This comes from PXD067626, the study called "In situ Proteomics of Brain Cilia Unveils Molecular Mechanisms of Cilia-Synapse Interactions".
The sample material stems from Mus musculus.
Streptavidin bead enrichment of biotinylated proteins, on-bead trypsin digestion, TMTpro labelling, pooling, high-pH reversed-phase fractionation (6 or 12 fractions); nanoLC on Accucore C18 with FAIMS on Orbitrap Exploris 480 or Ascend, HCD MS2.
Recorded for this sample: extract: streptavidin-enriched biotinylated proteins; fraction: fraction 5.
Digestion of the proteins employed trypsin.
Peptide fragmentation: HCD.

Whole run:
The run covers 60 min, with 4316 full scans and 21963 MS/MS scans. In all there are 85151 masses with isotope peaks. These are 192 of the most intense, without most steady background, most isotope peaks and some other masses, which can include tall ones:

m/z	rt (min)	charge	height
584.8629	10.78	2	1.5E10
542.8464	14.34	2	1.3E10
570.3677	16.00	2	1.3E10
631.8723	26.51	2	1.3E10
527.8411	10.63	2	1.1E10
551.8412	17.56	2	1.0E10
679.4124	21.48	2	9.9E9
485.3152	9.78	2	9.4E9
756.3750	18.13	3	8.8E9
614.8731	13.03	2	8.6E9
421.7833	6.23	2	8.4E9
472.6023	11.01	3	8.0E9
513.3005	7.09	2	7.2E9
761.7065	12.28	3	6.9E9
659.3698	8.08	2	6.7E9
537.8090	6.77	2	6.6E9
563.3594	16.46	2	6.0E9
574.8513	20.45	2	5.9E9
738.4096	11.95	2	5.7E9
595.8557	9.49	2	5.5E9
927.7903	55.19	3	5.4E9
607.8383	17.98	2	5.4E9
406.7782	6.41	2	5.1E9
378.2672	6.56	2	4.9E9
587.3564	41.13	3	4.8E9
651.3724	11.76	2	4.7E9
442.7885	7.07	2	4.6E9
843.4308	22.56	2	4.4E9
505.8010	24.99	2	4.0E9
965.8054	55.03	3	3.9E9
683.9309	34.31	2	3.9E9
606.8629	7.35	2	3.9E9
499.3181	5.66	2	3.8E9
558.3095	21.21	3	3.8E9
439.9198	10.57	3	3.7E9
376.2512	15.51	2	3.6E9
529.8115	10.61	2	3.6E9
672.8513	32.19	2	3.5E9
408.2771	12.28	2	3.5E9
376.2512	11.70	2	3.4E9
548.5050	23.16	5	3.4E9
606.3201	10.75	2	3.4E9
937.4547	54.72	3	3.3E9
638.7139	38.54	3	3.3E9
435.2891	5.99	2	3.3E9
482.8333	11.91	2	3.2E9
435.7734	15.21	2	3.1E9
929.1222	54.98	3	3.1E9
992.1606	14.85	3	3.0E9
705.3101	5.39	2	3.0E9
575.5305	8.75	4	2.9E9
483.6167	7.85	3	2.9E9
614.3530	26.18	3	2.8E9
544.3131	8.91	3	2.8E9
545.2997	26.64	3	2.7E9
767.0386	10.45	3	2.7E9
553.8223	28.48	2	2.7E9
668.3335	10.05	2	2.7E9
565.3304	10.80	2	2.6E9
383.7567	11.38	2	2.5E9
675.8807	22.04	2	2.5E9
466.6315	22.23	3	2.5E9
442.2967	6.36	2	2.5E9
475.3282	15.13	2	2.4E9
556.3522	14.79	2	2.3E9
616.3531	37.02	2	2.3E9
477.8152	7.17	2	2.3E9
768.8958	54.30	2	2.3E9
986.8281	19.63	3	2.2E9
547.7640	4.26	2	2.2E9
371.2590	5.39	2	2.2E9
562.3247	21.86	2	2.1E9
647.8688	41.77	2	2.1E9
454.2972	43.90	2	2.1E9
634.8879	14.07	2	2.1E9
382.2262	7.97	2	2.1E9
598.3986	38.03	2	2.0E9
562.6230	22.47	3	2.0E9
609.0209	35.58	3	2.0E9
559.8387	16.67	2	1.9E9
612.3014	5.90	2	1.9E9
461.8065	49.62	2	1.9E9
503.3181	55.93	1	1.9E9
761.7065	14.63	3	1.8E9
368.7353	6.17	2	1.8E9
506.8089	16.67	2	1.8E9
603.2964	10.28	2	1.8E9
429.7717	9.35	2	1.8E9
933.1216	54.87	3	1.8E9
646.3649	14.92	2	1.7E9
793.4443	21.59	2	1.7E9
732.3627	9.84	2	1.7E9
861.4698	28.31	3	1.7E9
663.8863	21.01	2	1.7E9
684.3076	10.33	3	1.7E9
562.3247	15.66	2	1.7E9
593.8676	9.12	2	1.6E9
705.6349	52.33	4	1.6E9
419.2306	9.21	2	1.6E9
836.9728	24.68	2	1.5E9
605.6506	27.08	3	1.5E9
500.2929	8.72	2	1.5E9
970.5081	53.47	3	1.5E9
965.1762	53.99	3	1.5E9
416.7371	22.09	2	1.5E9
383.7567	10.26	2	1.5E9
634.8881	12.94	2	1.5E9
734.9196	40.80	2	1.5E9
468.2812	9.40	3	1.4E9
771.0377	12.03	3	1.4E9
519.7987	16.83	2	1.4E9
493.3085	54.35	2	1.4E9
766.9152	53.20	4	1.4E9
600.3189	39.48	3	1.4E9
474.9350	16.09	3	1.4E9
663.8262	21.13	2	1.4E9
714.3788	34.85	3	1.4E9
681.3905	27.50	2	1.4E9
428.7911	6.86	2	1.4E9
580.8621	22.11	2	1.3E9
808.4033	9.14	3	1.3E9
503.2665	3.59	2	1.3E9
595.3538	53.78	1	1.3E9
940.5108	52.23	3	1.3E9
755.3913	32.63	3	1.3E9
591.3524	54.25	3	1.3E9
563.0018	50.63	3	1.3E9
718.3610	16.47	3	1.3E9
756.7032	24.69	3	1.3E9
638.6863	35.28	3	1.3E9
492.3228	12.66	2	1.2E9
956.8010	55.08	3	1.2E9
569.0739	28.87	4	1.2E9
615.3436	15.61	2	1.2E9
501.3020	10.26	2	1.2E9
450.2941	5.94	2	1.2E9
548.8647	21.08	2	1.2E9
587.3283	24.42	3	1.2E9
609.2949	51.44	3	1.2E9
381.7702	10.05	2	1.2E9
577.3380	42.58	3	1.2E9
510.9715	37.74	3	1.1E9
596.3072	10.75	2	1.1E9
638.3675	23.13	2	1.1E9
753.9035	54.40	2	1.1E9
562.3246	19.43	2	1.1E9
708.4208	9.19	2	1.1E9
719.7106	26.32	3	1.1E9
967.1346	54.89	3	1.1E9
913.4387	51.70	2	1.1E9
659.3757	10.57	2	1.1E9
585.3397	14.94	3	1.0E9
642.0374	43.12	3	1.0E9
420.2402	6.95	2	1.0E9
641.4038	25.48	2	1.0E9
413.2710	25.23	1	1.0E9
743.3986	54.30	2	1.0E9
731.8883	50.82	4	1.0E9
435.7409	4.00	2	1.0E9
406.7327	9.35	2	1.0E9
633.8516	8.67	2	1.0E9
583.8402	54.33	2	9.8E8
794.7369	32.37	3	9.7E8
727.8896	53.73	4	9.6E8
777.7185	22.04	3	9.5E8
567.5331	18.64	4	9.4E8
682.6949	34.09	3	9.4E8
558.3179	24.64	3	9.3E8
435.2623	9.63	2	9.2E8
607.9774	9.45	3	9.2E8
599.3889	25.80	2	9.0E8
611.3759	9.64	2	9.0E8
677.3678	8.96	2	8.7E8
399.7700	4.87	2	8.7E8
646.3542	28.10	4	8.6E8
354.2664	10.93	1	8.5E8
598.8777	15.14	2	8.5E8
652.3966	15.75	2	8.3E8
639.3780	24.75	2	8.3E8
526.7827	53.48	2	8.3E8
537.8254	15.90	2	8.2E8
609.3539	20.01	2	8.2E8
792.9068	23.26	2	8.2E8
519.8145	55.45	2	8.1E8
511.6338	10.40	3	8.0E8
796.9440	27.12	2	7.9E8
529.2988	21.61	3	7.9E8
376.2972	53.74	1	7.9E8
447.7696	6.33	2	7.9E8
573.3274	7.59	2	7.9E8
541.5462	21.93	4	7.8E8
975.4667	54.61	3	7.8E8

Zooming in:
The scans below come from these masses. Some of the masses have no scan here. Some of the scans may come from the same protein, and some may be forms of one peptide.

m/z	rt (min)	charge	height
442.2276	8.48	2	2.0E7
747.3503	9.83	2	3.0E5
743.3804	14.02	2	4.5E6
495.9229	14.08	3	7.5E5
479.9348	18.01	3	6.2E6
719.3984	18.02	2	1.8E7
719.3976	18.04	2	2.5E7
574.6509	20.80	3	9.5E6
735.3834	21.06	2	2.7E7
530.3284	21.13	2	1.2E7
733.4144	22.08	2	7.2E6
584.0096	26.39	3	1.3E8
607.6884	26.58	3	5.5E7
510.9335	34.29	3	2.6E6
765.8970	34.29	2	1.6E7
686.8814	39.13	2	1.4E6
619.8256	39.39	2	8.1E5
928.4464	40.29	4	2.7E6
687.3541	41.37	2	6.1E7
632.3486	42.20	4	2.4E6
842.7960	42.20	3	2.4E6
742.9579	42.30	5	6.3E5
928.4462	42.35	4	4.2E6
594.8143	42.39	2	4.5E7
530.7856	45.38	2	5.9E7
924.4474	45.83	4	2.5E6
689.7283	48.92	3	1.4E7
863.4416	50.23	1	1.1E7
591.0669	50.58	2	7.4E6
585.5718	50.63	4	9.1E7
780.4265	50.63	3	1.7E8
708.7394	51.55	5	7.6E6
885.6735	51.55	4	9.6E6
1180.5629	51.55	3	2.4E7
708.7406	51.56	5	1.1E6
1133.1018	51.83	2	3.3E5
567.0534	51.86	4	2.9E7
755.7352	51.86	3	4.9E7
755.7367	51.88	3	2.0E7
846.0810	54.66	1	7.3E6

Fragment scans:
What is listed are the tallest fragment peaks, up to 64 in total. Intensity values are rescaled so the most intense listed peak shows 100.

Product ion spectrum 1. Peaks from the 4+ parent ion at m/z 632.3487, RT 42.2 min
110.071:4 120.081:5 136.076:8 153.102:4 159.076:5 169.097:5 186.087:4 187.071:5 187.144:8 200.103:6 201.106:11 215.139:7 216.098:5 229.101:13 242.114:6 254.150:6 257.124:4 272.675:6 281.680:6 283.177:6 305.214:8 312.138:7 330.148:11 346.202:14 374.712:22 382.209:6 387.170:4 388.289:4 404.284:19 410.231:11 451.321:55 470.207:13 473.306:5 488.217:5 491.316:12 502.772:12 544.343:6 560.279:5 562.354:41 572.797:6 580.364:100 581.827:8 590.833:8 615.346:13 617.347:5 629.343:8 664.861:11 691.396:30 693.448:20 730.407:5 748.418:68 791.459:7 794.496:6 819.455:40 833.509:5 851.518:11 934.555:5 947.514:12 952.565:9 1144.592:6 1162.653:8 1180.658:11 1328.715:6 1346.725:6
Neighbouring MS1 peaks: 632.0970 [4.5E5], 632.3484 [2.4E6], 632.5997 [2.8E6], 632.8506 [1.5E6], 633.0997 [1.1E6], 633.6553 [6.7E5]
Top candidate: [TMTpro]-VSAEGAQGGTIAPMTGTIEK[TMTpro]
Posterior probability: 99%
Source protein: Methylcrotonoyl-CoA carboxylase subunit alpha, mitochondrial (Mccc1, Q99MR8)
What each peak is:
ion	m/z
int(SA)	159.076
int(AP)	169.097
int(QG)	186.087
int(EG)	187.071
int(TI-CO)	187.144
int(AQ)	200.103
int(PM-CO)	201.106
int(TI)	215.139
int(GGT)	216.098
int(PM)	229.101
int(GAQ)	257.124
y2-H2O++	281.680
whole tag	305.214
int(PMT-H2O)	312.138
int(PMT)	330.148
int(PMTG)	387.170
b1	404.284
y1	451.321
b2-H2O	473.306
int(PMTGT)	488.217
b2	491.316
b3-H2O	544.343
b3	562.354
y2	580.364
y8-H2O++	581.827
y8++	590.833
y9-H2O++	617.347
b4	691.396
y3	693.448
b5-H2O	730.407
b5	748.418
a6	791.459
y4	794.496
b6	819.455
y5-H2O	833.509
y5	851.518
y6-H2O	934.555
b7	947.514
y6	952.565
b10-H2O	1144.592
y8-H2O	1162.653
y8	1180.658
b12-H2O	1328.715
b12	1346.725

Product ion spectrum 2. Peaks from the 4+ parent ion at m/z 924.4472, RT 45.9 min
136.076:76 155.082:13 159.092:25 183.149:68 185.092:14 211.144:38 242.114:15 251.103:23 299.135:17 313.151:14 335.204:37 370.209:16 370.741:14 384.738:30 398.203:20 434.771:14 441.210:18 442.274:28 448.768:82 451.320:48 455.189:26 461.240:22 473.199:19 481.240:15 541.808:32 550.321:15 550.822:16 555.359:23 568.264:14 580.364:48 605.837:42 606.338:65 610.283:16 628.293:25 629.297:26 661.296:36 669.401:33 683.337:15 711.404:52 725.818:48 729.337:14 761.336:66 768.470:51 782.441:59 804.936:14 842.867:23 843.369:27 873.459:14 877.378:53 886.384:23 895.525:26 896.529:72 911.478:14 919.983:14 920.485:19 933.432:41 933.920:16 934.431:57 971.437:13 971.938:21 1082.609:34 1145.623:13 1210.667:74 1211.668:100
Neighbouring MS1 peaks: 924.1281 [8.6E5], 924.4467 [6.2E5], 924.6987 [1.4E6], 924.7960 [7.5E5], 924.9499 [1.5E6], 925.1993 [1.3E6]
Top candidate: [TMTpro]-NSMHVDM[Oxidation]ADEAYSIGPAPSQQSYLAMEK[TMTpro]
Posterior probability: 80%
Could also be: [TMTpro]-NSM[Oxidation]HVDMADEAYSIGPAPSQQSYLAMEK[TMTpro], probability 15%
The fragments leave the site open.
Source protein: Methylcrotonoyl-CoA carboxylase subunit alpha, mitochondrial (Mccc1, Q99MR8)
What each peak is under the best match:
ion	m/z
imm(Y)	136.076
int(PSQ)	313.151
int(PSQQ)	441.210
y1	451.320
int(PAPSQ)	481.240
b7++	568.264
y2	580.364
b9++	661.296
y3	711.404
b10++	725.818
b11++	761.336
y4	782.441
b12++	842.867
b12++ M+1	843.369
b5	873.459
b13-H2O++	877.378
b13++	886.384
y5	895.525
b14-H2O++	933.920
b15++	971.437
b15++ M+1	971.938
y7	1145.623

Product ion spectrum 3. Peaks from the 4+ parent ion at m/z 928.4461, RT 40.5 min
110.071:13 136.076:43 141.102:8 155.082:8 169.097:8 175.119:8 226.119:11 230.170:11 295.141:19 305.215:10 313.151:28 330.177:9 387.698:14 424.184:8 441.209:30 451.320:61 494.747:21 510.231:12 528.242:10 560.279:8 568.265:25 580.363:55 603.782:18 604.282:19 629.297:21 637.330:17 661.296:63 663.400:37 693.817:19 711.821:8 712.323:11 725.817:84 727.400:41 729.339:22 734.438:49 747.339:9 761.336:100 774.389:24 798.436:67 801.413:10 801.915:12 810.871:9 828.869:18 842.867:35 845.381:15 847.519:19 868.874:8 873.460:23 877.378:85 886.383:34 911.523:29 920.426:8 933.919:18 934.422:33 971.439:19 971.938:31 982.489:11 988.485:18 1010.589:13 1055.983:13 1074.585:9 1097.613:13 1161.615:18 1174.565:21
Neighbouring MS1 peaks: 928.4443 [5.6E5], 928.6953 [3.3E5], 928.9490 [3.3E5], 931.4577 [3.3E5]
Top candidate: [TMTpro]-NSMHVDM[Oxidation]ADEAYSIGPAPSQQSYLAM[Oxidation]EK[TMTpro]
Posterior probability: 99%
Source protein: Methylcrotonoyl-CoA carboxylase subunit alpha, mitochondrial (Mccc1, Q99MR8)
What each peak is:
ion	m/z
imm(H)	110.071
imm(Y)	136.076
int(PA-CO)	141.102
int(GP)	155.082
int(PA)	169.097
int(GPA)	226.119
int(PSQ-H2O)	295.141
whole tag	305.215
int(PSQ)	313.151
b4++	387.698
int(PSQQ)	441.209
y1	451.320
b6++	494.747
int(PSQQS)	528.242
b7++	568.265
y2	580.363
b8++	603.782
b8++ M+1	604.282
b3	637.330
b9++	661.296
y3-CH4SO	663.400
b10++	725.817
y3	727.400
y4-CH4SO	734.438
b11++	761.336
b4	774.389
y4	798.436
y11++	801.413
y11++ M+1	801.915
b12++	842.867
y5-CH4SO	847.519
b5	873.460
b13-H2O++	877.378
b13++	886.383
y5	911.523
b14-H2O++	933.919
b14-NH3++	934.422
b15++	971.439
b15++ M+1	971.938
b6	988.485
y6-CH4SO	1010.589
y6	1074.585
y7-CH4SO	1097.613
y7	1161.615

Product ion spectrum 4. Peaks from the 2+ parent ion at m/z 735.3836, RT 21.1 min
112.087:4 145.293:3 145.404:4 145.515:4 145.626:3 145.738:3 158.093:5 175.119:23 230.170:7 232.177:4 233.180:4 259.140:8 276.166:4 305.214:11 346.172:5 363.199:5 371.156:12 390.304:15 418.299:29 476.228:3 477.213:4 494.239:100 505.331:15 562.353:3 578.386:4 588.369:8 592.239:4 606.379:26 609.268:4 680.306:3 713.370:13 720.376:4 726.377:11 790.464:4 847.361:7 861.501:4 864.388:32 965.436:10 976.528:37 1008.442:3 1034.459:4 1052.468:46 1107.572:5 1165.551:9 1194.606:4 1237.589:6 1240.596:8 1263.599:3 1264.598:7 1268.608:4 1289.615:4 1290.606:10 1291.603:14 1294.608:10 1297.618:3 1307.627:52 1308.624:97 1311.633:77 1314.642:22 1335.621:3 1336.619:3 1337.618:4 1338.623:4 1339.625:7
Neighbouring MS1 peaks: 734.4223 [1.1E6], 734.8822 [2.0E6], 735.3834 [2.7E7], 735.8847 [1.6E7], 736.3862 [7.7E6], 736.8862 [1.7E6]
Top candidate: [TMTpro]-LSTPSADMSTR
Posterior probability: 99%
Source protein: Methylcrotonoyl-CoA carboxylase subunit alpha, mitochondrial (Mccc1, Q99MR8)
What each peak is:
ion	m/z
imm(R-NH3)	112.087
y1-NH3	158.093
y1	175.119
y2-NH3	259.140
y2	276.166
whole tag	305.214
y3-NH3	346.172
y3	363.199
int(PSAD)	371.156
a1	390.304
b1	418.299
y4-H2O	476.228
y4-NH3	477.213
y4	494.239
b2	505.331
a3	578.386
b3-H2O	588.369
y5-NH3	592.239
b3	606.379
y5	609.268
y6	680.306
parent-H2O++	726.377
b5	790.464
y8-NH3	847.361
b6	861.501
y8	864.388
y9	965.436
b7	976.528
y10-H2O	1034.459
y10	1052.468
b8	1107.572
b9	1194.606

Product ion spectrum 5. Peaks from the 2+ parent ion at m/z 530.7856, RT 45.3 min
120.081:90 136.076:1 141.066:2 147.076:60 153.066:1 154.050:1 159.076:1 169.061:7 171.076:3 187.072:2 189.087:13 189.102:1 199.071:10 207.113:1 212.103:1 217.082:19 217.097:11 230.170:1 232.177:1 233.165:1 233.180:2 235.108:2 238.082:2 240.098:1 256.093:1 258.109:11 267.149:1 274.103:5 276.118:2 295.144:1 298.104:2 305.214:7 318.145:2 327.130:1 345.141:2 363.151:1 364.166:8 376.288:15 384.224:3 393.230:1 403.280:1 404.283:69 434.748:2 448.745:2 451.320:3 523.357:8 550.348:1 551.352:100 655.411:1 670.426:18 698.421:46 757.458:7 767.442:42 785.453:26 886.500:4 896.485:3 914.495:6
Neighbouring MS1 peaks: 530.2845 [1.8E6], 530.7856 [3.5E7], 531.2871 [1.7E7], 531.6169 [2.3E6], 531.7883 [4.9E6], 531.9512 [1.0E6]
Top candidate: [TMTpro]-VFFSEGA
Posterior probability: 95%
Source protein: Methylcrotonoyl-CoA carboxylase subunit alpha, mitochondrial (Mccc1, Q99MR8)
What each peak is:
ion	m/z
imm(F)	120.081
y2	147.076
int(EG-CO)	159.076
int(EG-H2O)	169.061
int(EG)	187.072
int(SE-CO)	189.087
int(SE-H2O)	199.071
int(FS-CO)	207.113
int(SE)	217.082
int(FS-H2O)	217.097
int(FS)	235.108
int(SEG-H2O)	256.093
y3-H2O	258.109
int(FF-CO)	267.149
int(SEG)	274.103
y3	276.118
int(FF)	295.144
whole tag	305.214
y4-H2O	345.141
y4	363.151
a1	376.288
b1	404.283
a2	523.357
b2	551.352
a3	670.426
b3	698.421
a4	757.458
b4-H2O	767.442
b4	785.453
a5	886.500
b5-H2O	896.485
b5	914.495

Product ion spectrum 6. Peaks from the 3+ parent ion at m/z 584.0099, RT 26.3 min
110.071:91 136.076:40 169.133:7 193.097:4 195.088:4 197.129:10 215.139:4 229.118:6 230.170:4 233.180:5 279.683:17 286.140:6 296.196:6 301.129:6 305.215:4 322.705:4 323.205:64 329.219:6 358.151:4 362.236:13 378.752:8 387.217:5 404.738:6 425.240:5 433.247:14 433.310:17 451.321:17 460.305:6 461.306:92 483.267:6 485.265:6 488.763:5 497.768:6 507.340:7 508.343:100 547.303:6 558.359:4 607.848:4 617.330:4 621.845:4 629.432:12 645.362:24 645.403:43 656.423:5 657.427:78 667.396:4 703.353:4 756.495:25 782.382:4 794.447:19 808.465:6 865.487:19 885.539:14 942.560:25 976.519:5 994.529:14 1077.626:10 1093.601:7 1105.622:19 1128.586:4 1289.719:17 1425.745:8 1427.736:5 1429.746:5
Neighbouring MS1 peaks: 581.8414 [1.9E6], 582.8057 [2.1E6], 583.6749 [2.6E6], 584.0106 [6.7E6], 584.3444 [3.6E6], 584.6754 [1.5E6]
Top candidate: [TMTpro]-GVPVVEGYHGK[TMTpro]
Posterior probability: 99%
Source protein: Methylcrotonoyl-CoA carboxylase subunit alpha, mitochondrial (Mccc1, Q99MR8)
What each peak is:
ion	m/z
imm(H)	110.071
imm(Y)	136.076
int(VP-CO)	169.133
int(HG)	195.088
int(VP)	197.129
int(VE)	229.118
int(VEG)	286.140
int(VPV)	296.196
int(YH)	301.129
whole tag	305.215
y3++	323.205
int(GYH)	358.151
b1	362.236
y4++	404.738
int(PVVE)	425.240
y5++	433.247
a2	433.310
y1	451.321
b2	461.306
y6-H2O++	488.763
y6++	497.768
y2	508.343
y7++	547.303
b3	558.359
b9++	621.845
a4	629.432
y9++	645.362
y3	645.403
b4	657.427
b5	756.495
y4	808.465
y5	865.487
b6	885.539
b7	942.560
y6-H2O	976.519
y6	994.529
a8	1077.626
y7	1093.601
b8	1105.622
y9	1289.719

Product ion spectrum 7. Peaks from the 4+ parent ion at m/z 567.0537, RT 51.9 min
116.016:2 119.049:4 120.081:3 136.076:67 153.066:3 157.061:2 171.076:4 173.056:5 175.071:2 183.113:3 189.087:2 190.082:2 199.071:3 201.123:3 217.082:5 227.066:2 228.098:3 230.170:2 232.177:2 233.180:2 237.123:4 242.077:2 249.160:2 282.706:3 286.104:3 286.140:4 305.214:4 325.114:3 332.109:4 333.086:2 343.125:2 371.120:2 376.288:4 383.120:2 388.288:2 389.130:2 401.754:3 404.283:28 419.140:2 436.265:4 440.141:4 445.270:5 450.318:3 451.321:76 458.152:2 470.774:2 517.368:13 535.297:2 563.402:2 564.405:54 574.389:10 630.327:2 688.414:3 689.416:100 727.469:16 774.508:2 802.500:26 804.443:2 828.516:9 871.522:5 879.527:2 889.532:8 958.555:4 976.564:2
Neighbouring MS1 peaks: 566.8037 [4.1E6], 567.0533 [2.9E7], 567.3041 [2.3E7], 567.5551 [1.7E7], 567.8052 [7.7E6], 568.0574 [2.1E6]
Top candidate: [TMTpro]-VLGDLSSEDGC[Carbamidomethyl]TYLK[TMTpro]
Posterior probability: 99%
Source protein: Methylcrotonoyl-CoA carboxylase subunit alpha, mitochondrial (Mccc1, Q99MR8)
What each peak is:
ion	m/z
imm(Y)	136.076
int(SS-H2O)	157.061
int(GD)	173.056
int(SS)	175.071
int(LS-H2O)	183.113
int(SE-CO)	189.087
int(SE-H2O)	199.071
int(LS)	201.123
int(SE)	217.082
y2++	282.706
int(LGD)	286.140
whole tag	305.214
int(SED)	332.109
int(DGC[Carbamidomethyl])	333.086
a1	376.288
int(SEDG)	389.130
b1	404.283
int(SSED)	419.140
y1	451.321
b2	517.368
y2	564.405
b3	574.389
b4	689.416
y3	727.469
a5	774.508
b5	802.500
y4	828.516
b6-H2O	871.522
b6	889.532
b7-H2O	958.555
b7	976.564

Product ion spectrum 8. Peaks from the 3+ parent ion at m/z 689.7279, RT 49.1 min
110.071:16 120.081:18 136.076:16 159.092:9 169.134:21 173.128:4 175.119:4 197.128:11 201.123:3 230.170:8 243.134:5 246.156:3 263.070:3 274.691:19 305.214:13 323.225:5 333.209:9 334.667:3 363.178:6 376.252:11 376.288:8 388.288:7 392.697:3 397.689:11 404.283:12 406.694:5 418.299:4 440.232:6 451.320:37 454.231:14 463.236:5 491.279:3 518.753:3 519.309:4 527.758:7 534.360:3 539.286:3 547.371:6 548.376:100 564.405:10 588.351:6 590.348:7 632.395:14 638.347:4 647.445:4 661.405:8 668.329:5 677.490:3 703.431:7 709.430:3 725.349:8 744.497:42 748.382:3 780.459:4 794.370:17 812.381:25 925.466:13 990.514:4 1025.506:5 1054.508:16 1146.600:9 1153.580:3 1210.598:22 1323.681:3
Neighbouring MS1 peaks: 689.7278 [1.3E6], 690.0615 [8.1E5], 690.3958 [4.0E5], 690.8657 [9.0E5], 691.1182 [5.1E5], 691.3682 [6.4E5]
Top candidate: [TMTpro]-SM[Oxidation]EGSIEVGIPVPK[TMTpro]
Posterior probability: 99%
Source protein: Methylcrotonoyl-CoA carboxylase subunit alpha, mitochondrial (Mccc1, Q99MR8)
What each peak is:
ion	m/z
int(PV-CO)	169.134
int(SI-CO)	173.128
int(PV)	197.128
int(SI)	201.123
int(IE)	243.134
y2++	274.691
whole tag	305.214
y1	451.320
b2	539.286
y2	548.376
y3	647.445
b3	668.329
b4	725.349
y4	744.497
b5-CH4SO	748.382
b5-H2O	794.370
b5	812.381
b6	925.466
b7-CH4SO	990.514
b7	1054.508
b9-CH4SO	1146.600
b8	1153.580
b9	1210.598
b10	1323.681

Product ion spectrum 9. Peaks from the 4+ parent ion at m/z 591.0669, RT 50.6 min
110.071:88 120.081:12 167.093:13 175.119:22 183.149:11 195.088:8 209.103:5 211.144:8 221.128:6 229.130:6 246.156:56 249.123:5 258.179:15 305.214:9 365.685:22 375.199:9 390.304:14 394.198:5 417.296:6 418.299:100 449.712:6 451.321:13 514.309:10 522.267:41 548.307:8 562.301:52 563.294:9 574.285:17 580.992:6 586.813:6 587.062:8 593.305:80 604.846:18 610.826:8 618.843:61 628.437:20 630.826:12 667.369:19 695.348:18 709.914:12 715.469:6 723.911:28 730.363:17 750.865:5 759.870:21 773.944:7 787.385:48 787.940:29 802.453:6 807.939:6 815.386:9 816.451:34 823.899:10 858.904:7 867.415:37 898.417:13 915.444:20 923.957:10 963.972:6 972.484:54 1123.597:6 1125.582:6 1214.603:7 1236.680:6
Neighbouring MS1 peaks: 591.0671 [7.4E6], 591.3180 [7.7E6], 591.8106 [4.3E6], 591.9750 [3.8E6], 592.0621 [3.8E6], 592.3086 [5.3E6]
Top candidate: [TMTpro]-IPLSQEEIPLQGHAFEAR + a sodium ion in place of a proton (+21.982 Da) (site open)
Posterior probability: 90%
Source protein: Methylcrotonoyl-CoA carboxylase subunit alpha, mitochondrial (Mccc1, Q99MR8)
What each peak is:
ion	m/z
imm(H)	110.071
imm(F)	120.081
int(GH-CO)	167.093
y1	175.119
int(PL-CO)	183.149
int(GH)	195.088
int(HA)	209.103
int(PL)	211.144
y2-NH3	229.130
y2	246.156
whole tag	305.214
y6++	365.685
y3	375.199
a1	390.304
y7++	394.198
b1	418.299
y8-NH3++	449.712
y4	522.267
y10++	563.294
parent-NH3++++	586.813
parent-NH3++++ M+1	587.062
y5	593.305
y11-H2O++	610.826
b3	628.437
y12++	695.348
b4	715.469
y6	730.363
y13-H2O++	750.865
y13++	759.870
y7	787.385
y14-NH3++	815.386
y14++	823.899
y15-NH3++	858.904
y15++	867.415
y8-NH3	898.417
y8	915.444
y16++	923.957
y17-NH3++	963.972
y17++	972.484
b7	1123.597
y10	1125.582
b8	1236.680

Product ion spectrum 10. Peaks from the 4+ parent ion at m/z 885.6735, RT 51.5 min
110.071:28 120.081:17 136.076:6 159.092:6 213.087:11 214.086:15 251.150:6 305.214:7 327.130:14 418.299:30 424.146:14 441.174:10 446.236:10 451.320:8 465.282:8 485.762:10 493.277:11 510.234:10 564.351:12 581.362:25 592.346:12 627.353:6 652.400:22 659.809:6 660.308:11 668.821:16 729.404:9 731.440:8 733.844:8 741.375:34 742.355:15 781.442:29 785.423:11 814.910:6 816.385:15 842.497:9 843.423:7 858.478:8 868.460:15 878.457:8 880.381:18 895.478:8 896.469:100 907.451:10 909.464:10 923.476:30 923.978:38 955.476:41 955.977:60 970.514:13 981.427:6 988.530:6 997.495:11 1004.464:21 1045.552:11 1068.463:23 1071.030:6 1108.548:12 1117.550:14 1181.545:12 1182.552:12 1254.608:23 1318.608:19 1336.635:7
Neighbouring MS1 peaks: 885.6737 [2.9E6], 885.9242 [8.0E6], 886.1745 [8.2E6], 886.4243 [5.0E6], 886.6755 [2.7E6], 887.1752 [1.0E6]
Top candidate: [TMTpro]-IYAEDPDNNFM[Oxidation]PGAGPLVHLSTPSADM[Oxidation]STR
Posterior probability: 90%
Source protein: Methylcrotonoyl-CoA carboxylase subunit alpha, mitochondrial (Mccc1, Q99MR8)
What each peak is:
ion	m/z
imm(H)	110.071
imm(F)	120.081
imm(Y)	136.076
int(DP)	213.087
int(HL)	251.150
whole tag	305.214
int(PDN)	327.130
b1	418.299
int(PDNN)	441.174
y4-CH4SO	446.236
int(PGAGPL)	493.277
y4	510.234
b2	581.362
b3	652.400
y12++	659.809
b4	781.442
y8-CH4SO	816.385
b5-H2O	878.457
y8	880.381
b5	896.469
y19-CH4SO++	923.476
y19-CH4SO++ M+1	923.978
y19++	955.476
y19++ M+1	955.977
y9	981.427
y10-CH4SO	1004.464
y10	1068.463
b7	1108.548
y11-CH4SO	1117.550
y11	1181.545
y11 M+1	1182.552
y12-CH4SO	1254.608
y12	1318.608
b9	1336.635

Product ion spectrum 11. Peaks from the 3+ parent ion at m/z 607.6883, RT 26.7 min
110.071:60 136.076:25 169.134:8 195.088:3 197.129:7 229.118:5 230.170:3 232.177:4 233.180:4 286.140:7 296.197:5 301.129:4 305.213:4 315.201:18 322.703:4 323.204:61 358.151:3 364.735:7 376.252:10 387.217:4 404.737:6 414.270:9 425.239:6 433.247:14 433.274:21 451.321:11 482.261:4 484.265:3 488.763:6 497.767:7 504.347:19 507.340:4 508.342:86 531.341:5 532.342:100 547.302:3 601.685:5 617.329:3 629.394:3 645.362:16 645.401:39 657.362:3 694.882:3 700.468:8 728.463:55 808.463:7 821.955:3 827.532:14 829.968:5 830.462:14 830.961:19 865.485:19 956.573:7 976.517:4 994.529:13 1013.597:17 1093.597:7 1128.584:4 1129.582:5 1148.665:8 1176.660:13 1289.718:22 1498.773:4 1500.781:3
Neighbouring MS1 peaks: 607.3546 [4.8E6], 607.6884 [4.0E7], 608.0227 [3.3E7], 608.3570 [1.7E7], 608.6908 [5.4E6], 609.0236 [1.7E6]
Relative to scan 6, this peptide measures about 71.04 Da heavier. The peaks in common include that scan's y5, y5++, y6, y6++, y7, y7++, y9 and y9++. Moved by the same mass: scan 6's b1 to 433.274 (b2 here), b2 to 532.342 (b3 here), b3 to 629.394 (b4 here), b4 to 728.463 (b5 here), b5 to 827.532 (b6 here).
Top candidate: [TMTpro]-AGVPVVEGYHGK[TMTpro]
Posterior probability: 99%
Source protein: Methylcrotonoyl-CoA carboxylase subunit alpha, mitochondrial (Mccc1, Q99MR8)
What each peak is:
ion	m/z
imm(H)	110.071
imm(Y)	136.076
int(VP-CO)	169.134
int(HG)	195.088
int(VP)	197.129
int(VE)	229.118
int(VEG)	286.140
int(VPV)	296.197
int(YH)	301.129
whole tag	305.213
y3++	323.204
int(GYH)	358.151
b1	376.252
y4++	404.737
int(PVVE)	425.239
y5++	433.247
b2	433.274
y1	451.321
int(PVVEG)	482.261
y6-H2O++	488.763
y6++	497.767
a3	504.347
y2	508.342
b3	532.342
y7++	547.302
parent-H2O+++	601.685
b4	629.394
y9++	645.362
y3	645.401
b10++	657.362
a5	700.468
b5	728.463
y4	808.463
b6	827.532
y5	865.485
b7	956.573
y6-H2O	976.517
y6	994.529
b8	1013.597
y7	1093.597
a9	1148.665
b9	1176.660
y9	1289.718

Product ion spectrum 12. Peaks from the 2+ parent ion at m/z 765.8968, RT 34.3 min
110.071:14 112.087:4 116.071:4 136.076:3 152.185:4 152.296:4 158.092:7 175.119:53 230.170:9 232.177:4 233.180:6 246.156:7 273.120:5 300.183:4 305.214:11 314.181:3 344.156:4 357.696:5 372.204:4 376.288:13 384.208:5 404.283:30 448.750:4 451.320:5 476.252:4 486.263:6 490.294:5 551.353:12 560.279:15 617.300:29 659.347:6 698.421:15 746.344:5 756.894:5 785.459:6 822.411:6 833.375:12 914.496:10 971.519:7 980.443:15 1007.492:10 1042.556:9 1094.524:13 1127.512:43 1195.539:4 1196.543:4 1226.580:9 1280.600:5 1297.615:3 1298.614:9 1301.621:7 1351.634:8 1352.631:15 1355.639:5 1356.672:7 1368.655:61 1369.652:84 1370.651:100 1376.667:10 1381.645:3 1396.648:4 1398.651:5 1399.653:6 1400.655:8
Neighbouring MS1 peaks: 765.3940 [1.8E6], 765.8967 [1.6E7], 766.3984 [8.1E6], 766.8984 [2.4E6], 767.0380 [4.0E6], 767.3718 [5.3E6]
Compared with scan 5, this peptide measures about 470.22 Da heavier. Recurring here: scan 5's b1, b2, b3, b4 and b5. Moved by the same mass: scan 5's y2 to 617.300 (y6 here), y3 to 746.344 (y7 here), y4 to 833.375 (y8 here).
Top candidate: [TMTpro]-VFFSEGAQAN[Deamidated]R
Posterior probability: 99%
Source protein: Methylcrotonoyl-CoA carboxylase subunit alpha, mitochondrial (Mccc1, Q99MR8)
What each peak is:
ion	m/z
imm(R-NH3)	112.087
y1-NH3	158.092
y1	175.119
y2-NH3	273.120
whole tag	305.214
y3-NH3	344.156
a1	376.288
b1	404.283
b2	551.353
y5	560.279
y6	617.300
b3	698.421
y7	746.344
parent-H2O++	756.894
b4	785.459
y8	833.375
b5	914.496
b6	971.519
y9	980.443
b7	1042.556
y10	1127.512
b10	1356.672

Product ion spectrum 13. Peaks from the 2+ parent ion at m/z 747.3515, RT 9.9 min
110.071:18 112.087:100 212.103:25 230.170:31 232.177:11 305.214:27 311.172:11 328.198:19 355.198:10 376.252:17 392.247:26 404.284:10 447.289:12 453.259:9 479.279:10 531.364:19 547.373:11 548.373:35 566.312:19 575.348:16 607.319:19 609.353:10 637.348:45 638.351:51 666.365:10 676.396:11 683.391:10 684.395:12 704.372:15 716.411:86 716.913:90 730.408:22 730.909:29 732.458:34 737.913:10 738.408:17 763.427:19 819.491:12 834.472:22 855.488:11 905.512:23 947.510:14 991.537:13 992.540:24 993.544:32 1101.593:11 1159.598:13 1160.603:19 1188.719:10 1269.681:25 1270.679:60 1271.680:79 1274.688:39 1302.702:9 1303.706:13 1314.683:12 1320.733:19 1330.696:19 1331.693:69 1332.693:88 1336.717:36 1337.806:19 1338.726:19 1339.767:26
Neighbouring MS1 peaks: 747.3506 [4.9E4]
Top candidate: no peptide assigned

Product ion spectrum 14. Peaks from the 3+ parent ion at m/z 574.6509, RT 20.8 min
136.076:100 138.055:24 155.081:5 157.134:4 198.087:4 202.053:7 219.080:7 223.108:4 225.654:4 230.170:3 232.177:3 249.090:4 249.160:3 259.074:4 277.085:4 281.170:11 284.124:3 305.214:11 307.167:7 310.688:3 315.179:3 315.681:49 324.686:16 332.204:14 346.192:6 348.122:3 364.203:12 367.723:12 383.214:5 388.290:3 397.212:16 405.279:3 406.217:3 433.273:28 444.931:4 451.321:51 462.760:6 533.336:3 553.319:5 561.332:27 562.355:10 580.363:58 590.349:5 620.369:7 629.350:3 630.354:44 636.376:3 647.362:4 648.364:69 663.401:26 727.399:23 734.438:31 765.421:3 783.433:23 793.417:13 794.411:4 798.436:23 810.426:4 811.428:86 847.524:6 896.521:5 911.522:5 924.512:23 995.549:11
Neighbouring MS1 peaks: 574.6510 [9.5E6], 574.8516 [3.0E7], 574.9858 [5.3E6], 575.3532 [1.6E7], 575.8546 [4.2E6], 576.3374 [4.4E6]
Relative to scan 3, this peptide measures about 1988.82 Da lighter. Shared peaks include that scan's y1, y2, y3, y4 and y5.
Top candidate: [TMTpro]-QQSYLAM[Oxidation]EK[TMTpro]
Posterior probability: 99%
Source protein: Methylcrotonoyl-CoA carboxylase subunit alpha, mitochondrial (Mccc1, Q99MR8)
What each peak is:
ion	m/z
imm(Y)	136.076
int(AM[Oxidation])	219.080
int(M[Oxidation]E-CO)	249.090
int(M[Oxidation]E-H2O)	259.074
int(M[Oxidation]E)	277.085
whole tag	305.214
y3-CH4SO++	332.204
int(AM[Oxidation]E)	348.122
y3++	364.203
a1	405.279
b1	433.273
y1	451.321
a2	533.336
parent-CH4SO+++	553.319
b2	561.332
y2-H2O	562.355
y2	580.363
a3	620.369
b3-H2O	630.354
b3	648.364
y3-CH4SO	663.401
y3	727.399
y4-CH4SO	734.438
a4	783.433
b4-H2O	793.417
y4	798.436
b4	811.428
y5-CH4SO	847.524
a5	896.521
y5	911.522
b5	924.512
b6	995.549

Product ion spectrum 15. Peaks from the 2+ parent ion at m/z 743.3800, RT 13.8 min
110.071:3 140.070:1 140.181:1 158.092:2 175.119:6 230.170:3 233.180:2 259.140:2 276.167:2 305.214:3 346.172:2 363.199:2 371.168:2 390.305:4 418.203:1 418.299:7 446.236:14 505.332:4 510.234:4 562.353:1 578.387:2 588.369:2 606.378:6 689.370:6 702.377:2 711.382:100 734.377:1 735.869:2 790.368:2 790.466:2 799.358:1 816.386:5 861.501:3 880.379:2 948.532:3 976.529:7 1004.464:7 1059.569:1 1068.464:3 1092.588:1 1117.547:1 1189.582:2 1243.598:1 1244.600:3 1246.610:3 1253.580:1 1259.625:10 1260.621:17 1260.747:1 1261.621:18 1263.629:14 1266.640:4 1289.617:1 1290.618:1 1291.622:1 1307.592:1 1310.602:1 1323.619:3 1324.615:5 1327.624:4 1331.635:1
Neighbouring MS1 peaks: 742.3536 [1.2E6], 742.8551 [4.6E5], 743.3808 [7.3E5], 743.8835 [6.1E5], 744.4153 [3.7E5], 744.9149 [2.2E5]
Against scan 4, this peptide measures about 15.99 Da heavier. Recurring here: that scan's b2, b3, b5, b6, b7, y1, y2 and y3. Shifted by that mass: that scan's y4 to 510.234, y8 to 880.379, y10 to 1068.464.
Top candidate: [TMTpro]-LSTPSADM[Oxidation]STR
Posterior probability: 99%
Source protein: Methylcrotonoyl-CoA carboxylase subunit alpha, mitochondrial (Mccc1, Q99MR8)
What each peak is:
ion	m/z
y1-NH3	158.092
y1	175.119
y2-NH3	259.140
y2	276.167
whole tag	305.214
y3-NH3	346.172
y3	363.199
a1	390.305
b1	418.299
y4-CH4SO	446.236
b2	505.332
y4	510.234
a3	578.387
b3-H2O	588.369
b3	606.378
parent-CH4SO++	711.382
parent-H2O++	734.377
b5	790.466
y8-CH4SO	816.386
b6	861.501
y8	880.379
a7	948.532
b7	976.529
y10-CH4SO	1004.464
b8-CH4SO	1059.569
y10	1068.464

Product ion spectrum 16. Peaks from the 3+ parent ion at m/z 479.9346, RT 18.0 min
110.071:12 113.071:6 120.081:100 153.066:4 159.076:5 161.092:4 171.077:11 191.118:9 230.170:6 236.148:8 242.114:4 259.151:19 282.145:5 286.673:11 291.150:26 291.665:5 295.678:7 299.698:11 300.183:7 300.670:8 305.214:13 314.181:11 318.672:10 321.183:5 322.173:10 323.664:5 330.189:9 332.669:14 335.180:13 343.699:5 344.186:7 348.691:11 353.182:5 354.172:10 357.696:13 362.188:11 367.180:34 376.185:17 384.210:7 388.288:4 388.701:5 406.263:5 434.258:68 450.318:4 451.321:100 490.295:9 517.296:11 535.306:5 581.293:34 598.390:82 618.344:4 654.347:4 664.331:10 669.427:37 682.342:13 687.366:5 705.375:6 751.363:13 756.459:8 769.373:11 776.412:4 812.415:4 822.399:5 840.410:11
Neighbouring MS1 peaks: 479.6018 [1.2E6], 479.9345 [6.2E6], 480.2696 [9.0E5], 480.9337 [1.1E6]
Top candidate: [TMTpro]-EM[Oxidation]TSAFK[TMTpro]
Posterior probability: 99%
Source protein: Methylcrotonoyl-CoA carboxylase subunit alpha, mitochondrial (Mccc1, Q99MR8)
What each peak is:
ion	m/z
imm(F)	120.081
int(SA)	159.076
y2++	299.698
whole tag	305.214
a1	406.263
b1	434.258
y1	451.321
b2-CH4SO	517.296
b2	581.293
y2	598.390
b3-CH4SO	618.344
a3	654.347
b3-H2O	664.331
y3	669.427
b3	682.342
b4-CH4SO	705.375
b4-H2O	751.363
y4	756.459
b4	769.373
b5-CH4SO	776.412
a5	812.415
b5-H2O	822.399
b5	840.410

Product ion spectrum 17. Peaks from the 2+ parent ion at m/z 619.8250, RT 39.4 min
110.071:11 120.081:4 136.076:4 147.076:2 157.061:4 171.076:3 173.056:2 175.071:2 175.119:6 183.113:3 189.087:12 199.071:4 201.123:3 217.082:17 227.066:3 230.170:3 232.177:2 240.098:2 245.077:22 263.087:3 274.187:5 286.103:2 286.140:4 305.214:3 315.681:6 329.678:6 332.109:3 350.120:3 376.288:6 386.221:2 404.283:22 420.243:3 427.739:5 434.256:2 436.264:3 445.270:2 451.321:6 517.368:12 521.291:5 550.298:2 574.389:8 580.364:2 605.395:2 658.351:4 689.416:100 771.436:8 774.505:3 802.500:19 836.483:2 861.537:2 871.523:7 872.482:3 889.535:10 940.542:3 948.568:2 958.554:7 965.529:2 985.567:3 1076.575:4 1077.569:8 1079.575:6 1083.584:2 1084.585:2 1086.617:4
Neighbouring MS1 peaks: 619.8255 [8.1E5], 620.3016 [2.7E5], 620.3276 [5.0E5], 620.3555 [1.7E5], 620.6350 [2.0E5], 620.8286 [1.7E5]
Against scan 7, this peptide measures about 1026.55 Da lighter. The peaks in common include scan 7's b1, b2, b3, b4, b5 and b6.
Top candidate: [TMTpro]-VLGDLSSED
Posterior probability: 99%
Source protein: Methylcrotonoyl-CoA carboxylase subunit alpha, mitochondrial (Mccc1, Q99MR8)
What each peak is:
ion	m/z
int(SS-CO)	147.076
int(SS-H2O)	157.061
int(GD)	173.056
int(SS)	175.071
int(LS-H2O)	183.113
int(SE-CO)	189.087
int(SE-H2O)	199.071
int(LS)	201.123
int(SE)	217.082
y2-H2O	245.077
y2	263.087
int(LGD)	286.140
whole tag	305.214
y3-H2O	332.109
y3	350.120
a1	376.288
b1	404.283
b2	517.368
b3	574.389
b4	689.416
a5	774.505
b5	802.500
a6	861.537
b6-H2O	871.523
b6	889.535
b7-H2O	958.554

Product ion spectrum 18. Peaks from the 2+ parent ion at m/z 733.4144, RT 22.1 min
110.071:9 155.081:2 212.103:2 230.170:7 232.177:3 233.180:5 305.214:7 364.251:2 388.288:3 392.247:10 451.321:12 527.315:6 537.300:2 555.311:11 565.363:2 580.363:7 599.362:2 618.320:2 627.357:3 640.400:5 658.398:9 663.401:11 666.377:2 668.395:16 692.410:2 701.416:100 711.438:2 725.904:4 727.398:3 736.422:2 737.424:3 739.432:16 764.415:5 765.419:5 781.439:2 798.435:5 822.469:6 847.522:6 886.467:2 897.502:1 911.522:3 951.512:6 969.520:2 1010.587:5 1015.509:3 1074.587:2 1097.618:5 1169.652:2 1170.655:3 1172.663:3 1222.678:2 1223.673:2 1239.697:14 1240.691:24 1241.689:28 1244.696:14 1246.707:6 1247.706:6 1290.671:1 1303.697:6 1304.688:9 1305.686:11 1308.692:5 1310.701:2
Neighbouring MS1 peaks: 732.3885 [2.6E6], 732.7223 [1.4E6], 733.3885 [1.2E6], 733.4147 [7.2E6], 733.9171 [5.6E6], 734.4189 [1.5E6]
Against scan 14, the neutral mass is about 256.12 Da lighter. Recurring here: scan 14's y1, y2, y3, y4 and y5. Moved by the same mass: that scan's b3 to 392.247 (b1 here), b4 to 555.311 (b2 here), b5 to 668.395 (b3 here), b6 to 739.432 (b4 here).
Top candidate: [TMTpro]-SYLAM[Oxidation]EK[TMTpro]
Posterior probability: 99%
Source protein: Methylcrotonoyl-CoA carboxylase subunit alpha, mitochondrial (Mccc1, Q99MR8)
What each peak is:
ion	m/z
whole tag	305.214
a1	364.251
b1	392.247
y1	451.321
a2	527.315
b2-H2O	537.300
b2	555.311
y2	580.363
a3	640.400
y3-CH4SO	663.401
b3	668.395
parent-CH4SO++	701.416
a4	711.438
y3	727.398
b4	739.432
y4	798.435
b5-CH4SO	822.469
y5-CH4SO	847.522
b5	886.467
y5	911.522
b6-CH4SO	951.512
y6-CH4SO	1010.587
b6	1015.509
y6	1074.587

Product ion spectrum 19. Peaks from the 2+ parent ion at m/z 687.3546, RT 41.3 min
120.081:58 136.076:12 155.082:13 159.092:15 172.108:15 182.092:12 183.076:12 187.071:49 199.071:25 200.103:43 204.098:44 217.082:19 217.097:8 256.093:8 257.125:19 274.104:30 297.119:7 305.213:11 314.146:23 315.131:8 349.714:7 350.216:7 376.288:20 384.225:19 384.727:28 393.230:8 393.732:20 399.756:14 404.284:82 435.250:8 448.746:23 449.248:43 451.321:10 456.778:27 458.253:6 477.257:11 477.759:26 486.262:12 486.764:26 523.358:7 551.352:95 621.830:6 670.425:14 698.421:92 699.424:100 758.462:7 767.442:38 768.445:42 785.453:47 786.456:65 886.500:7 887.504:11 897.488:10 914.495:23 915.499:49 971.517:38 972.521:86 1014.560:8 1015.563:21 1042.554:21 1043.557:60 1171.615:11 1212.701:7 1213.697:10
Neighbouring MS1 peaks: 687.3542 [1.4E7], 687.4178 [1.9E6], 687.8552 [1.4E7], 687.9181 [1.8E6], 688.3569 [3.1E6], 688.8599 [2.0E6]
Relative to scan 5, the neutral mass is about 313.14 Da heavier. Recurring here: that scan's b1, b2, b3, b4 and b5.
Top candidate: [TMTpro]-VFFSEGAQAN
Posterior probability: 99%
Source protein: Methylcrotonoyl-CoA carboxylase subunit alpha, mitochondrial (Mccc1, Q99MR8)
What each peak is:
ion	m/z
imm(F)	120.081
y2-NH3	187.071
y2	204.098
int(SEG-H2O)	256.093
int(GAQ)	257.125
int(SEG)	274.104
whole tag	305.213
y3-H2O	314.146
y3-NH3	315.131
a1	376.288
b1	404.284
a2	523.358
b2	551.352
a3	670.425
b3	698.421
b4-H2O	767.442
b4	785.453
a5	886.500
b5	914.495
b6	971.517
a7	1014.560
b7	1042.554

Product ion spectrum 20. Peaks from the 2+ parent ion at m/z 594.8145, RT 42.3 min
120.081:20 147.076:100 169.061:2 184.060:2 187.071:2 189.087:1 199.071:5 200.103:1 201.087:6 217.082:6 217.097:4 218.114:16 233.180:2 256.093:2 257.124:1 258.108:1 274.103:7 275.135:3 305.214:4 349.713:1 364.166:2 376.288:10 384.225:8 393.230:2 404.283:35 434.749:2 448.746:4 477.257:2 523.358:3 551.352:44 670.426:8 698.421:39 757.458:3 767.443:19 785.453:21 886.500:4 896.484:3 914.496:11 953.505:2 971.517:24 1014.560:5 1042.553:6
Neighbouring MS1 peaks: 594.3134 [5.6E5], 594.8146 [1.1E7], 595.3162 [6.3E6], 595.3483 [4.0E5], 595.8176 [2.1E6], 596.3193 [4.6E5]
Compared with scan 5, this peptide measures about 128.06 Da heavier. Recurring here: scan 5's b1, b2, b3, b4 and b5. Moved by the same mass: scan 5's y2 to 275.135 (y3 here).
Top candidate: [TMTpro]-VFFSEGAQ
Posterior probability: 99%
Source protein: Methylcrotonoyl-CoA carboxylase subunit alpha, mitochondrial (Mccc1, Q99MR8)
What each peak is:
ion	m/z
imm(F)	120.081
y1	147.076
int(EG-H2O)	169.061
int(EG)	187.071
int(SE-CO)	189.087
int(SE-H2O)	199.071
y2-H2O	200.103
y2-NH3	201.087
int(SE)	217.082
y2	218.114
int(SEG-H2O)	256.093
y3-H2O	257.124
y3-NH3	258.108
int(SEG)	274.103
y3	275.135
whole tag	305.214
a1	376.288
b1	404.283
a2	523.358
b2	551.352
a3	670.426
b3	698.421
a4	757.458
b4-H2O	767.443
b4	785.453
a5	886.500
b5-H2O	896.484
b5	914.496
b6-H2O	953.505
b6	971.517
a7	1014.560
b7	1042.553

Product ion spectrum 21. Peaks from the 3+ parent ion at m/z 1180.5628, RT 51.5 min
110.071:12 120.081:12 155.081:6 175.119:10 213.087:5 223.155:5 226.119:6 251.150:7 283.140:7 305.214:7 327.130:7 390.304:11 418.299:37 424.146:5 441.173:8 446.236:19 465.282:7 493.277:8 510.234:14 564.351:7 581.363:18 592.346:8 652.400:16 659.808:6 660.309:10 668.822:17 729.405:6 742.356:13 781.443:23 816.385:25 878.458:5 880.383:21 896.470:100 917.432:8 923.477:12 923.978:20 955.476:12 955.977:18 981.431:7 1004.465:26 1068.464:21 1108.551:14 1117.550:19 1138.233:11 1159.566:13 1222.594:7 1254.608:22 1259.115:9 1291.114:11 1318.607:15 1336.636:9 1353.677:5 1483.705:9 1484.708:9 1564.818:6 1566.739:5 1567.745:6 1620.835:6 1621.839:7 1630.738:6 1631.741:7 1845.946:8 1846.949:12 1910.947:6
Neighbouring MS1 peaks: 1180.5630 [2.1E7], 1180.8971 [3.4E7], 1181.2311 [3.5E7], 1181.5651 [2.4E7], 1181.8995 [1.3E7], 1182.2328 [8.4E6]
Same neutral mass as scan 10, at another charge and at about the same time. Shared peaks include scan 10's b9, y4, y8, y9, y10, y12, y12++ and y19++.
Top candidate: [TMTpro]-IYAEDPDNNFM[Oxidation]PGAGPLVHLSTPSADM[Oxidation]STR
Posterior probability: 99%
Source protein: Methylcrotonoyl-CoA carboxylase subunit alpha, mitochondrial (Mccc1, Q99MR8)
What each peak is:
ion	m/z
imm(H)	110.071
imm(F)	120.081
int(PG)	155.081
y1	175.119
int(DP)	213.087
int(HL-CO)	223.155
int(PGA)	226.119
int(HL)	251.150
int(PGAG)	283.140
whole tag	305.214
int(PDN)	327.130
a1	390.304
b1	418.299
int(PDNN)	441.173
y4-CH4SO	446.236
int(PGAGPL)	493.277
y4	510.234
b2	581.363
b3	652.400
y12++	659.808
y12++ M+1	660.309
b4	781.443
y8-CH4SO	816.385
b5-H2O	878.458
y8	880.383
b5	896.470
y9-CH4SO	917.432
y19-CH4SO++	923.477
y19-CH4SO++ M+1	923.978
y19++	955.476
y19++ M+1	955.977
y9	981.431
y10-CH4SO	1004.465
y10	1068.464
b7	1108.551
y11-CH4SO	1117.550
b8	1222.594
y12-CH4SO	1254.608
y12	1318.607
b9	1336.636
y13-CH4SO	1353.677
b10	1483.705
b10 M+1	1484.708
b11-CH4SO	1566.739
b11-CH4SO M+1	1567.745
y16-CH4SO	1620.835
y16-CH4SO M+1	1621.839
b11	1630.738
b11 M+1	1631.741
y19-CH4SO	1845.946
y19-CH4SO M+1	1846.949

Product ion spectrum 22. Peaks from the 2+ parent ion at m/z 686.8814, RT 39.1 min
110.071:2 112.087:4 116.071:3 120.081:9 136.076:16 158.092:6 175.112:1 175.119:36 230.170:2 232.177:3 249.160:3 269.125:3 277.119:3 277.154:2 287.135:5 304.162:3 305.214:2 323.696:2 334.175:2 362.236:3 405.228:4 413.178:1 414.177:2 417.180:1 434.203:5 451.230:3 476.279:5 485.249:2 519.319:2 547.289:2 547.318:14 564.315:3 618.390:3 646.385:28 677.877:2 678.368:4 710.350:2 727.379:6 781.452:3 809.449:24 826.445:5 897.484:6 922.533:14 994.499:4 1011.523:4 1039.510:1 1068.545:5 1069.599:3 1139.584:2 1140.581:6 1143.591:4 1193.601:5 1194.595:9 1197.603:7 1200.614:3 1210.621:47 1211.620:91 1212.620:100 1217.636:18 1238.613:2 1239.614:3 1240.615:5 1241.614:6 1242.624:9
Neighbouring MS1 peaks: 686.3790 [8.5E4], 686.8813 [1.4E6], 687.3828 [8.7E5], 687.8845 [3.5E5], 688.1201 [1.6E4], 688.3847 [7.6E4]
Top candidate: [TMTpro]-GNAVYLFER
Posterior probability: 99%
Source protein: Methylcrotonoyl-CoA carboxylase subunit alpha, mitochondrial (Mccc1, Q99MR8)
What each peak is:
ion	m/z
imm(R-NH3)	112.087
imm(F)	120.081
imm(Y)	136.076
y1-NH3	158.092
y1	175.119
y2-NH3	287.135
y2	304.162
whole tag	305.214
int(AVY)	334.175
b1	362.236
y3-NH3	434.203
y3	451.230
b2	476.279
a3	519.319
y4-NH3	547.289
b3	547.318
y4	564.315
a4	618.390
b4	646.385
parent-H2O++	677.877
parent-NH3++	678.368
y5-NH3	710.350
y5	727.379
a5	781.452
b5	809.449
y6	826.445
y7	897.484
b6	922.533
y8-NH3	994.499
y8	1011.523
b7	1069.599

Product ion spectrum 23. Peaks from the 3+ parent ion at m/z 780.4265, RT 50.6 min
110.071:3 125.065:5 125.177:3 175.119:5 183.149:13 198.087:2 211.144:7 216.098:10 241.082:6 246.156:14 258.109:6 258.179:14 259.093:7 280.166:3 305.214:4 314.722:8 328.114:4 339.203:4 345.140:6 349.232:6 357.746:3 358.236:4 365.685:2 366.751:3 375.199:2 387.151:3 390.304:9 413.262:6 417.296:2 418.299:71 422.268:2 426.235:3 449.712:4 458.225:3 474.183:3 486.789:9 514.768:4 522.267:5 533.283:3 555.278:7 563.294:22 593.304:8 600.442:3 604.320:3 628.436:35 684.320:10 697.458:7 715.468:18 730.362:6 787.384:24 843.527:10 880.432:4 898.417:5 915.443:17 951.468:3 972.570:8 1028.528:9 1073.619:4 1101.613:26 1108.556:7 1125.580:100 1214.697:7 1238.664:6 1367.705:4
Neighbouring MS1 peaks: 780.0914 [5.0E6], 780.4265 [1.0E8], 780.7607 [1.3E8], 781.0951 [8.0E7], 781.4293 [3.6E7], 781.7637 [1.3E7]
Compared with scan 9, this peptide measures about 21.98 Da lighter. Shared peaks include that scan's y4, y5, y6, y6++, y7, y8, y10 and y10++. Shifted by that mass: scan 9's b7 to 1101.613, b8 to 1214.697.
Top candidate: [TMTpro]-IPLSQEEIPLQGHAFEAR
Posterior probability: 99%
Source protein: Methylcrotonoyl-CoA carboxylase subunit alpha, mitochondrial (Mccc1, Q99MR8)
What each peak is:
ion	m/z
imm(H)	110.071
y1	175.119
int(PL-CO)	183.149
int(SQ-H2O)	198.087
int(PL)	211.144
int(SQ)	216.098
int(EE-H2O)	241.082
y2	246.156
int(QE)	258.109
int(EE)	259.093
whole tag	305.214
int(PLQ)	339.203
int(SQE)	345.140
y6++	365.685
y3	375.199
int(QEE)	387.151
a1	390.304
b1	418.299
int(PLSQ)	426.235
y8-NH3++	449.712
y8++	458.225
int(SQEE)	474.183
y9++	514.768
y4	522.267
int(PLQGH)	533.283
int(PLSQE)	555.278
y10++	563.294
y5	593.304
a3	600.442
int(PLQGHA)	604.320
b3	628.436
int(PLSQEE)	684.320
b4-H2O	697.458
b4	715.468
y6	730.362
y7	787.384
b5	843.527
y8-NH3	898.417
y8	915.443
b6	972.570
y9	1028.528
a7	1073.619
b7	1101.613
y10-NH3	1108.556
y10	1125.580
b8	1214.697
y11	1238.664
y12	1367.705

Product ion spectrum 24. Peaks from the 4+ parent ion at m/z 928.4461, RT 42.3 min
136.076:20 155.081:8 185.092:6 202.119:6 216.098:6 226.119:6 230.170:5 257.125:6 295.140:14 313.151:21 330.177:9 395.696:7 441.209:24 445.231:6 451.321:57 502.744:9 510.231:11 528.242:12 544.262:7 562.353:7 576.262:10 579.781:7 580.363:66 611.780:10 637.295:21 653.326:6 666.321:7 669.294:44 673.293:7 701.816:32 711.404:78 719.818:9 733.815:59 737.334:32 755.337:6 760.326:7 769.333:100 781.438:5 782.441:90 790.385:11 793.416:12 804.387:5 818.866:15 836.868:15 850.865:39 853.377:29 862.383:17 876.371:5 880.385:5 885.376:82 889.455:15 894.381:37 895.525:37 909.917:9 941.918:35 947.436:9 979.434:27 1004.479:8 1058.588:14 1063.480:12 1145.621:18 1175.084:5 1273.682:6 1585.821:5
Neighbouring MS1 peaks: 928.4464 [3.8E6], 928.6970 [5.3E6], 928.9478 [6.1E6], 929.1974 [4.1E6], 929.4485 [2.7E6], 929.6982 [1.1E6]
Top candidate: [TMTpro]-NSM[Oxidation]HVDM[Oxidation]ADEAYSIGPAPSQQSYLAMEK[TMTpro]
Posterior probability: 99%
Source protein: Methylcrotonoyl-CoA carboxylase subunit alpha, mitochondrial (Mccc1, Q99MR8)
What each peak is:
ion	m/z
imm(Y)	136.076
int(GP)	155.081
int(PS)	185.092
int(SQ)	216.098
int(GPA)	226.119
int(QQ)	257.125
int(PSQ-H2O)	295.140
int(PSQ)	313.151
b4++	395.696
int(PSQQ)	441.209
b5++	445.231
y1	451.321
b6++	502.744
int(PSQQS)	528.242
y2-H2O	562.353
b7++	576.262
y2	580.363
b8++	611.780
b3	653.326
b9++	669.294
y3	711.404
b10++	733.815
b11-H2O++	760.326
b11++	769.333
y4	782.441
b4	790.385
y11++	793.416
b12++	850.865
b13-H2O++	885.376
b5	889.455
b13++	894.381
y5	895.525
b14-H2O++	941.918
b15++	979.434
b6	1004.479
y6	1058.588
b17++	1063.480
y7	1145.621
y8	1273.682
y11	1585.821

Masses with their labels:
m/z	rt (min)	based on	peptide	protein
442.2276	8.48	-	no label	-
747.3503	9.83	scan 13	no label	-
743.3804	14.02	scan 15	[TMTpro]-LSTPSADM[Oxidation]STR	Mccc1
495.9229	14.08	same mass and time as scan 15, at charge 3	[TMTpro]-LSTPSADM[Oxidation]STR	Mccc1
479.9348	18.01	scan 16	[TMTpro]-EM[Oxidation]TSAFK[TMTpro]	Mccc1
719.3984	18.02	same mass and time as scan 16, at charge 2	[TMTpro]-EM[Oxidation]TSAFK[TMTpro]	Mccc1
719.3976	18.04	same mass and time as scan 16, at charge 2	[TMTpro]-EM[Oxidation]TSAFK[TMTpro]	Mccc1
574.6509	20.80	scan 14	[TMTpro]-QQSYLAM[Oxidation]EK[TMTpro]	Mccc1
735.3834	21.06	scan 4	[TMTpro]-LSTPSADMSTR	Mccc1
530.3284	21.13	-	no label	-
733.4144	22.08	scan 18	[TMTpro]-SYLAM[Oxidation]EK[TMTpro]	Mccc1
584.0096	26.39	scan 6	[TMTpro]-GVPVVEGYHGK[TMTpro]	Mccc1
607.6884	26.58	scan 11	[TMTpro]-AGVPVVEGYHGK[TMTpro]	Mccc1
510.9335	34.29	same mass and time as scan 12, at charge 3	[TMTpro]-VFFSEGAQAN[Deamidated]R	Mccc1
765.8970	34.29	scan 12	[TMTpro]-VFFSEGAQAN[Deamidated]R	Mccc1
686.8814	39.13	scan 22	[TMTpro]-GNAVYLFER	Mccc1
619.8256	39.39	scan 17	[TMTpro]-VLGDLSSED	Mccc1
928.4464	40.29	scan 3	[TMTpro]-NSMHVDM[Oxidation]ADEAYSIGPAPSQQSYLAM[Oxidation]EK[TMTpro]	Mccc1
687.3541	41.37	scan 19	[TMTpro]-VFFSEGAQAN	Mccc1
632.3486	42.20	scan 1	[TMTpro]-VSAEGAQGGTIAPMTGTIEK[TMTpro]	Mccc1
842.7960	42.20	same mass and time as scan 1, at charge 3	[TMTpro]-VSAEGAQGGTIAPMTGTIEK[TMTpro]	Mccc1
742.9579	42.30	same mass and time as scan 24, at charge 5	[TMTpro]-NSM[Oxidation]HVDM[Oxidation]ADEAYSIGPAPSQQSYLAMEK[TMTpro]	Mccc1
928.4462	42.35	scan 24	[TMTpro]-NSM[Oxidation]HVDM[Oxidation]ADEAYSIGPAPSQQSYLAMEK[TMTpro]	Mccc1
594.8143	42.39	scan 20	[TMTpro]-VFFSEGAQ	Mccc1
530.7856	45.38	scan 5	[TMTpro]-VFFSEGA	Mccc1
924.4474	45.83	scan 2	[TMTpro]-NSMHVDM[Oxidation]ADEAYSIGPAPSQQSYLAMEK[TMTpro] (site uncertain)	Mccc1
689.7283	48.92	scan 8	[TMTpro]-SM[Oxidation]EGSIEVGIPVPK[TMTpro]	Mccc1
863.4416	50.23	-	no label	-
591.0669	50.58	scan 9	[TMTpro]-IPLSQEEIPLQGHAFEAR with a sodium ion in place of a proton (+21.982 Da); the site is not settled	Mccc1
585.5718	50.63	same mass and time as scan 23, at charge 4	[TMTpro]-IPLSQEEIPLQGHAFEAR	Mccc1
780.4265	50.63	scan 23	[TMTpro]-IPLSQEEIPLQGHAFEAR	Mccc1
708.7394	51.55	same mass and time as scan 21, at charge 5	[TMTpro]-IYAEDPDNNFM[Oxidation]PGAGPLVHLSTPSADM[Oxidation]STR	Mccc1
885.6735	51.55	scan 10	[TMTpro]-IYAEDPDNNFM[Oxidation]PGAGPLVHLSTPSADM[Oxidation]STR	Mccc1
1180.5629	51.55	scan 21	[TMTpro]-IYAEDPDNNFM[Oxidation]PGAGPLVHLSTPSADM[Oxidation]STR	Mccc1
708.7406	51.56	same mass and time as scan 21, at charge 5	[TMTpro]-IYAEDPDNNFM[Oxidation]PGAGPLVHLSTPSADM[Oxidation]STR	Mccc1
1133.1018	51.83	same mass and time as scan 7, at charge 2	[TMTpro]-VLGDLSSEDGC[Carbamidomethyl]TYLK[TMTpro]	Mccc1
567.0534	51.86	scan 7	[TMTpro]-VLGDLSSEDGC[Carbamidomethyl]TYLK[TMTpro]	Mccc1
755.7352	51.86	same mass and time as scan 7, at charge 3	[TMTpro]-VLGDLSSEDGC[Carbamidomethyl]TYLK[TMTpro]	Mccc1
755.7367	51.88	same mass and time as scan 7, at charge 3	[TMTpro]-VLGDLSSEDGC[Carbamidomethyl]TYLK[TMTpro]	Mccc1
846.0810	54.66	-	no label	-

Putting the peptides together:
- Scans 1, 2, 3, 4, 5, 6, 7, 8, 9, 10, 11, 12, 14, 15, 16, 17, 18, 19, 20, 21, 22, 23 and 24: 18 peptides of Methylcrotonoyl-CoA carboxylase subunit alpha, mitochondrial (Mccc1, Q99MR8). These scans cover residues 81-108, 169-180, 262-270, 364-411, 517-523, 581-595, 618-631, 636-655 and 693-703 of its 717 residues.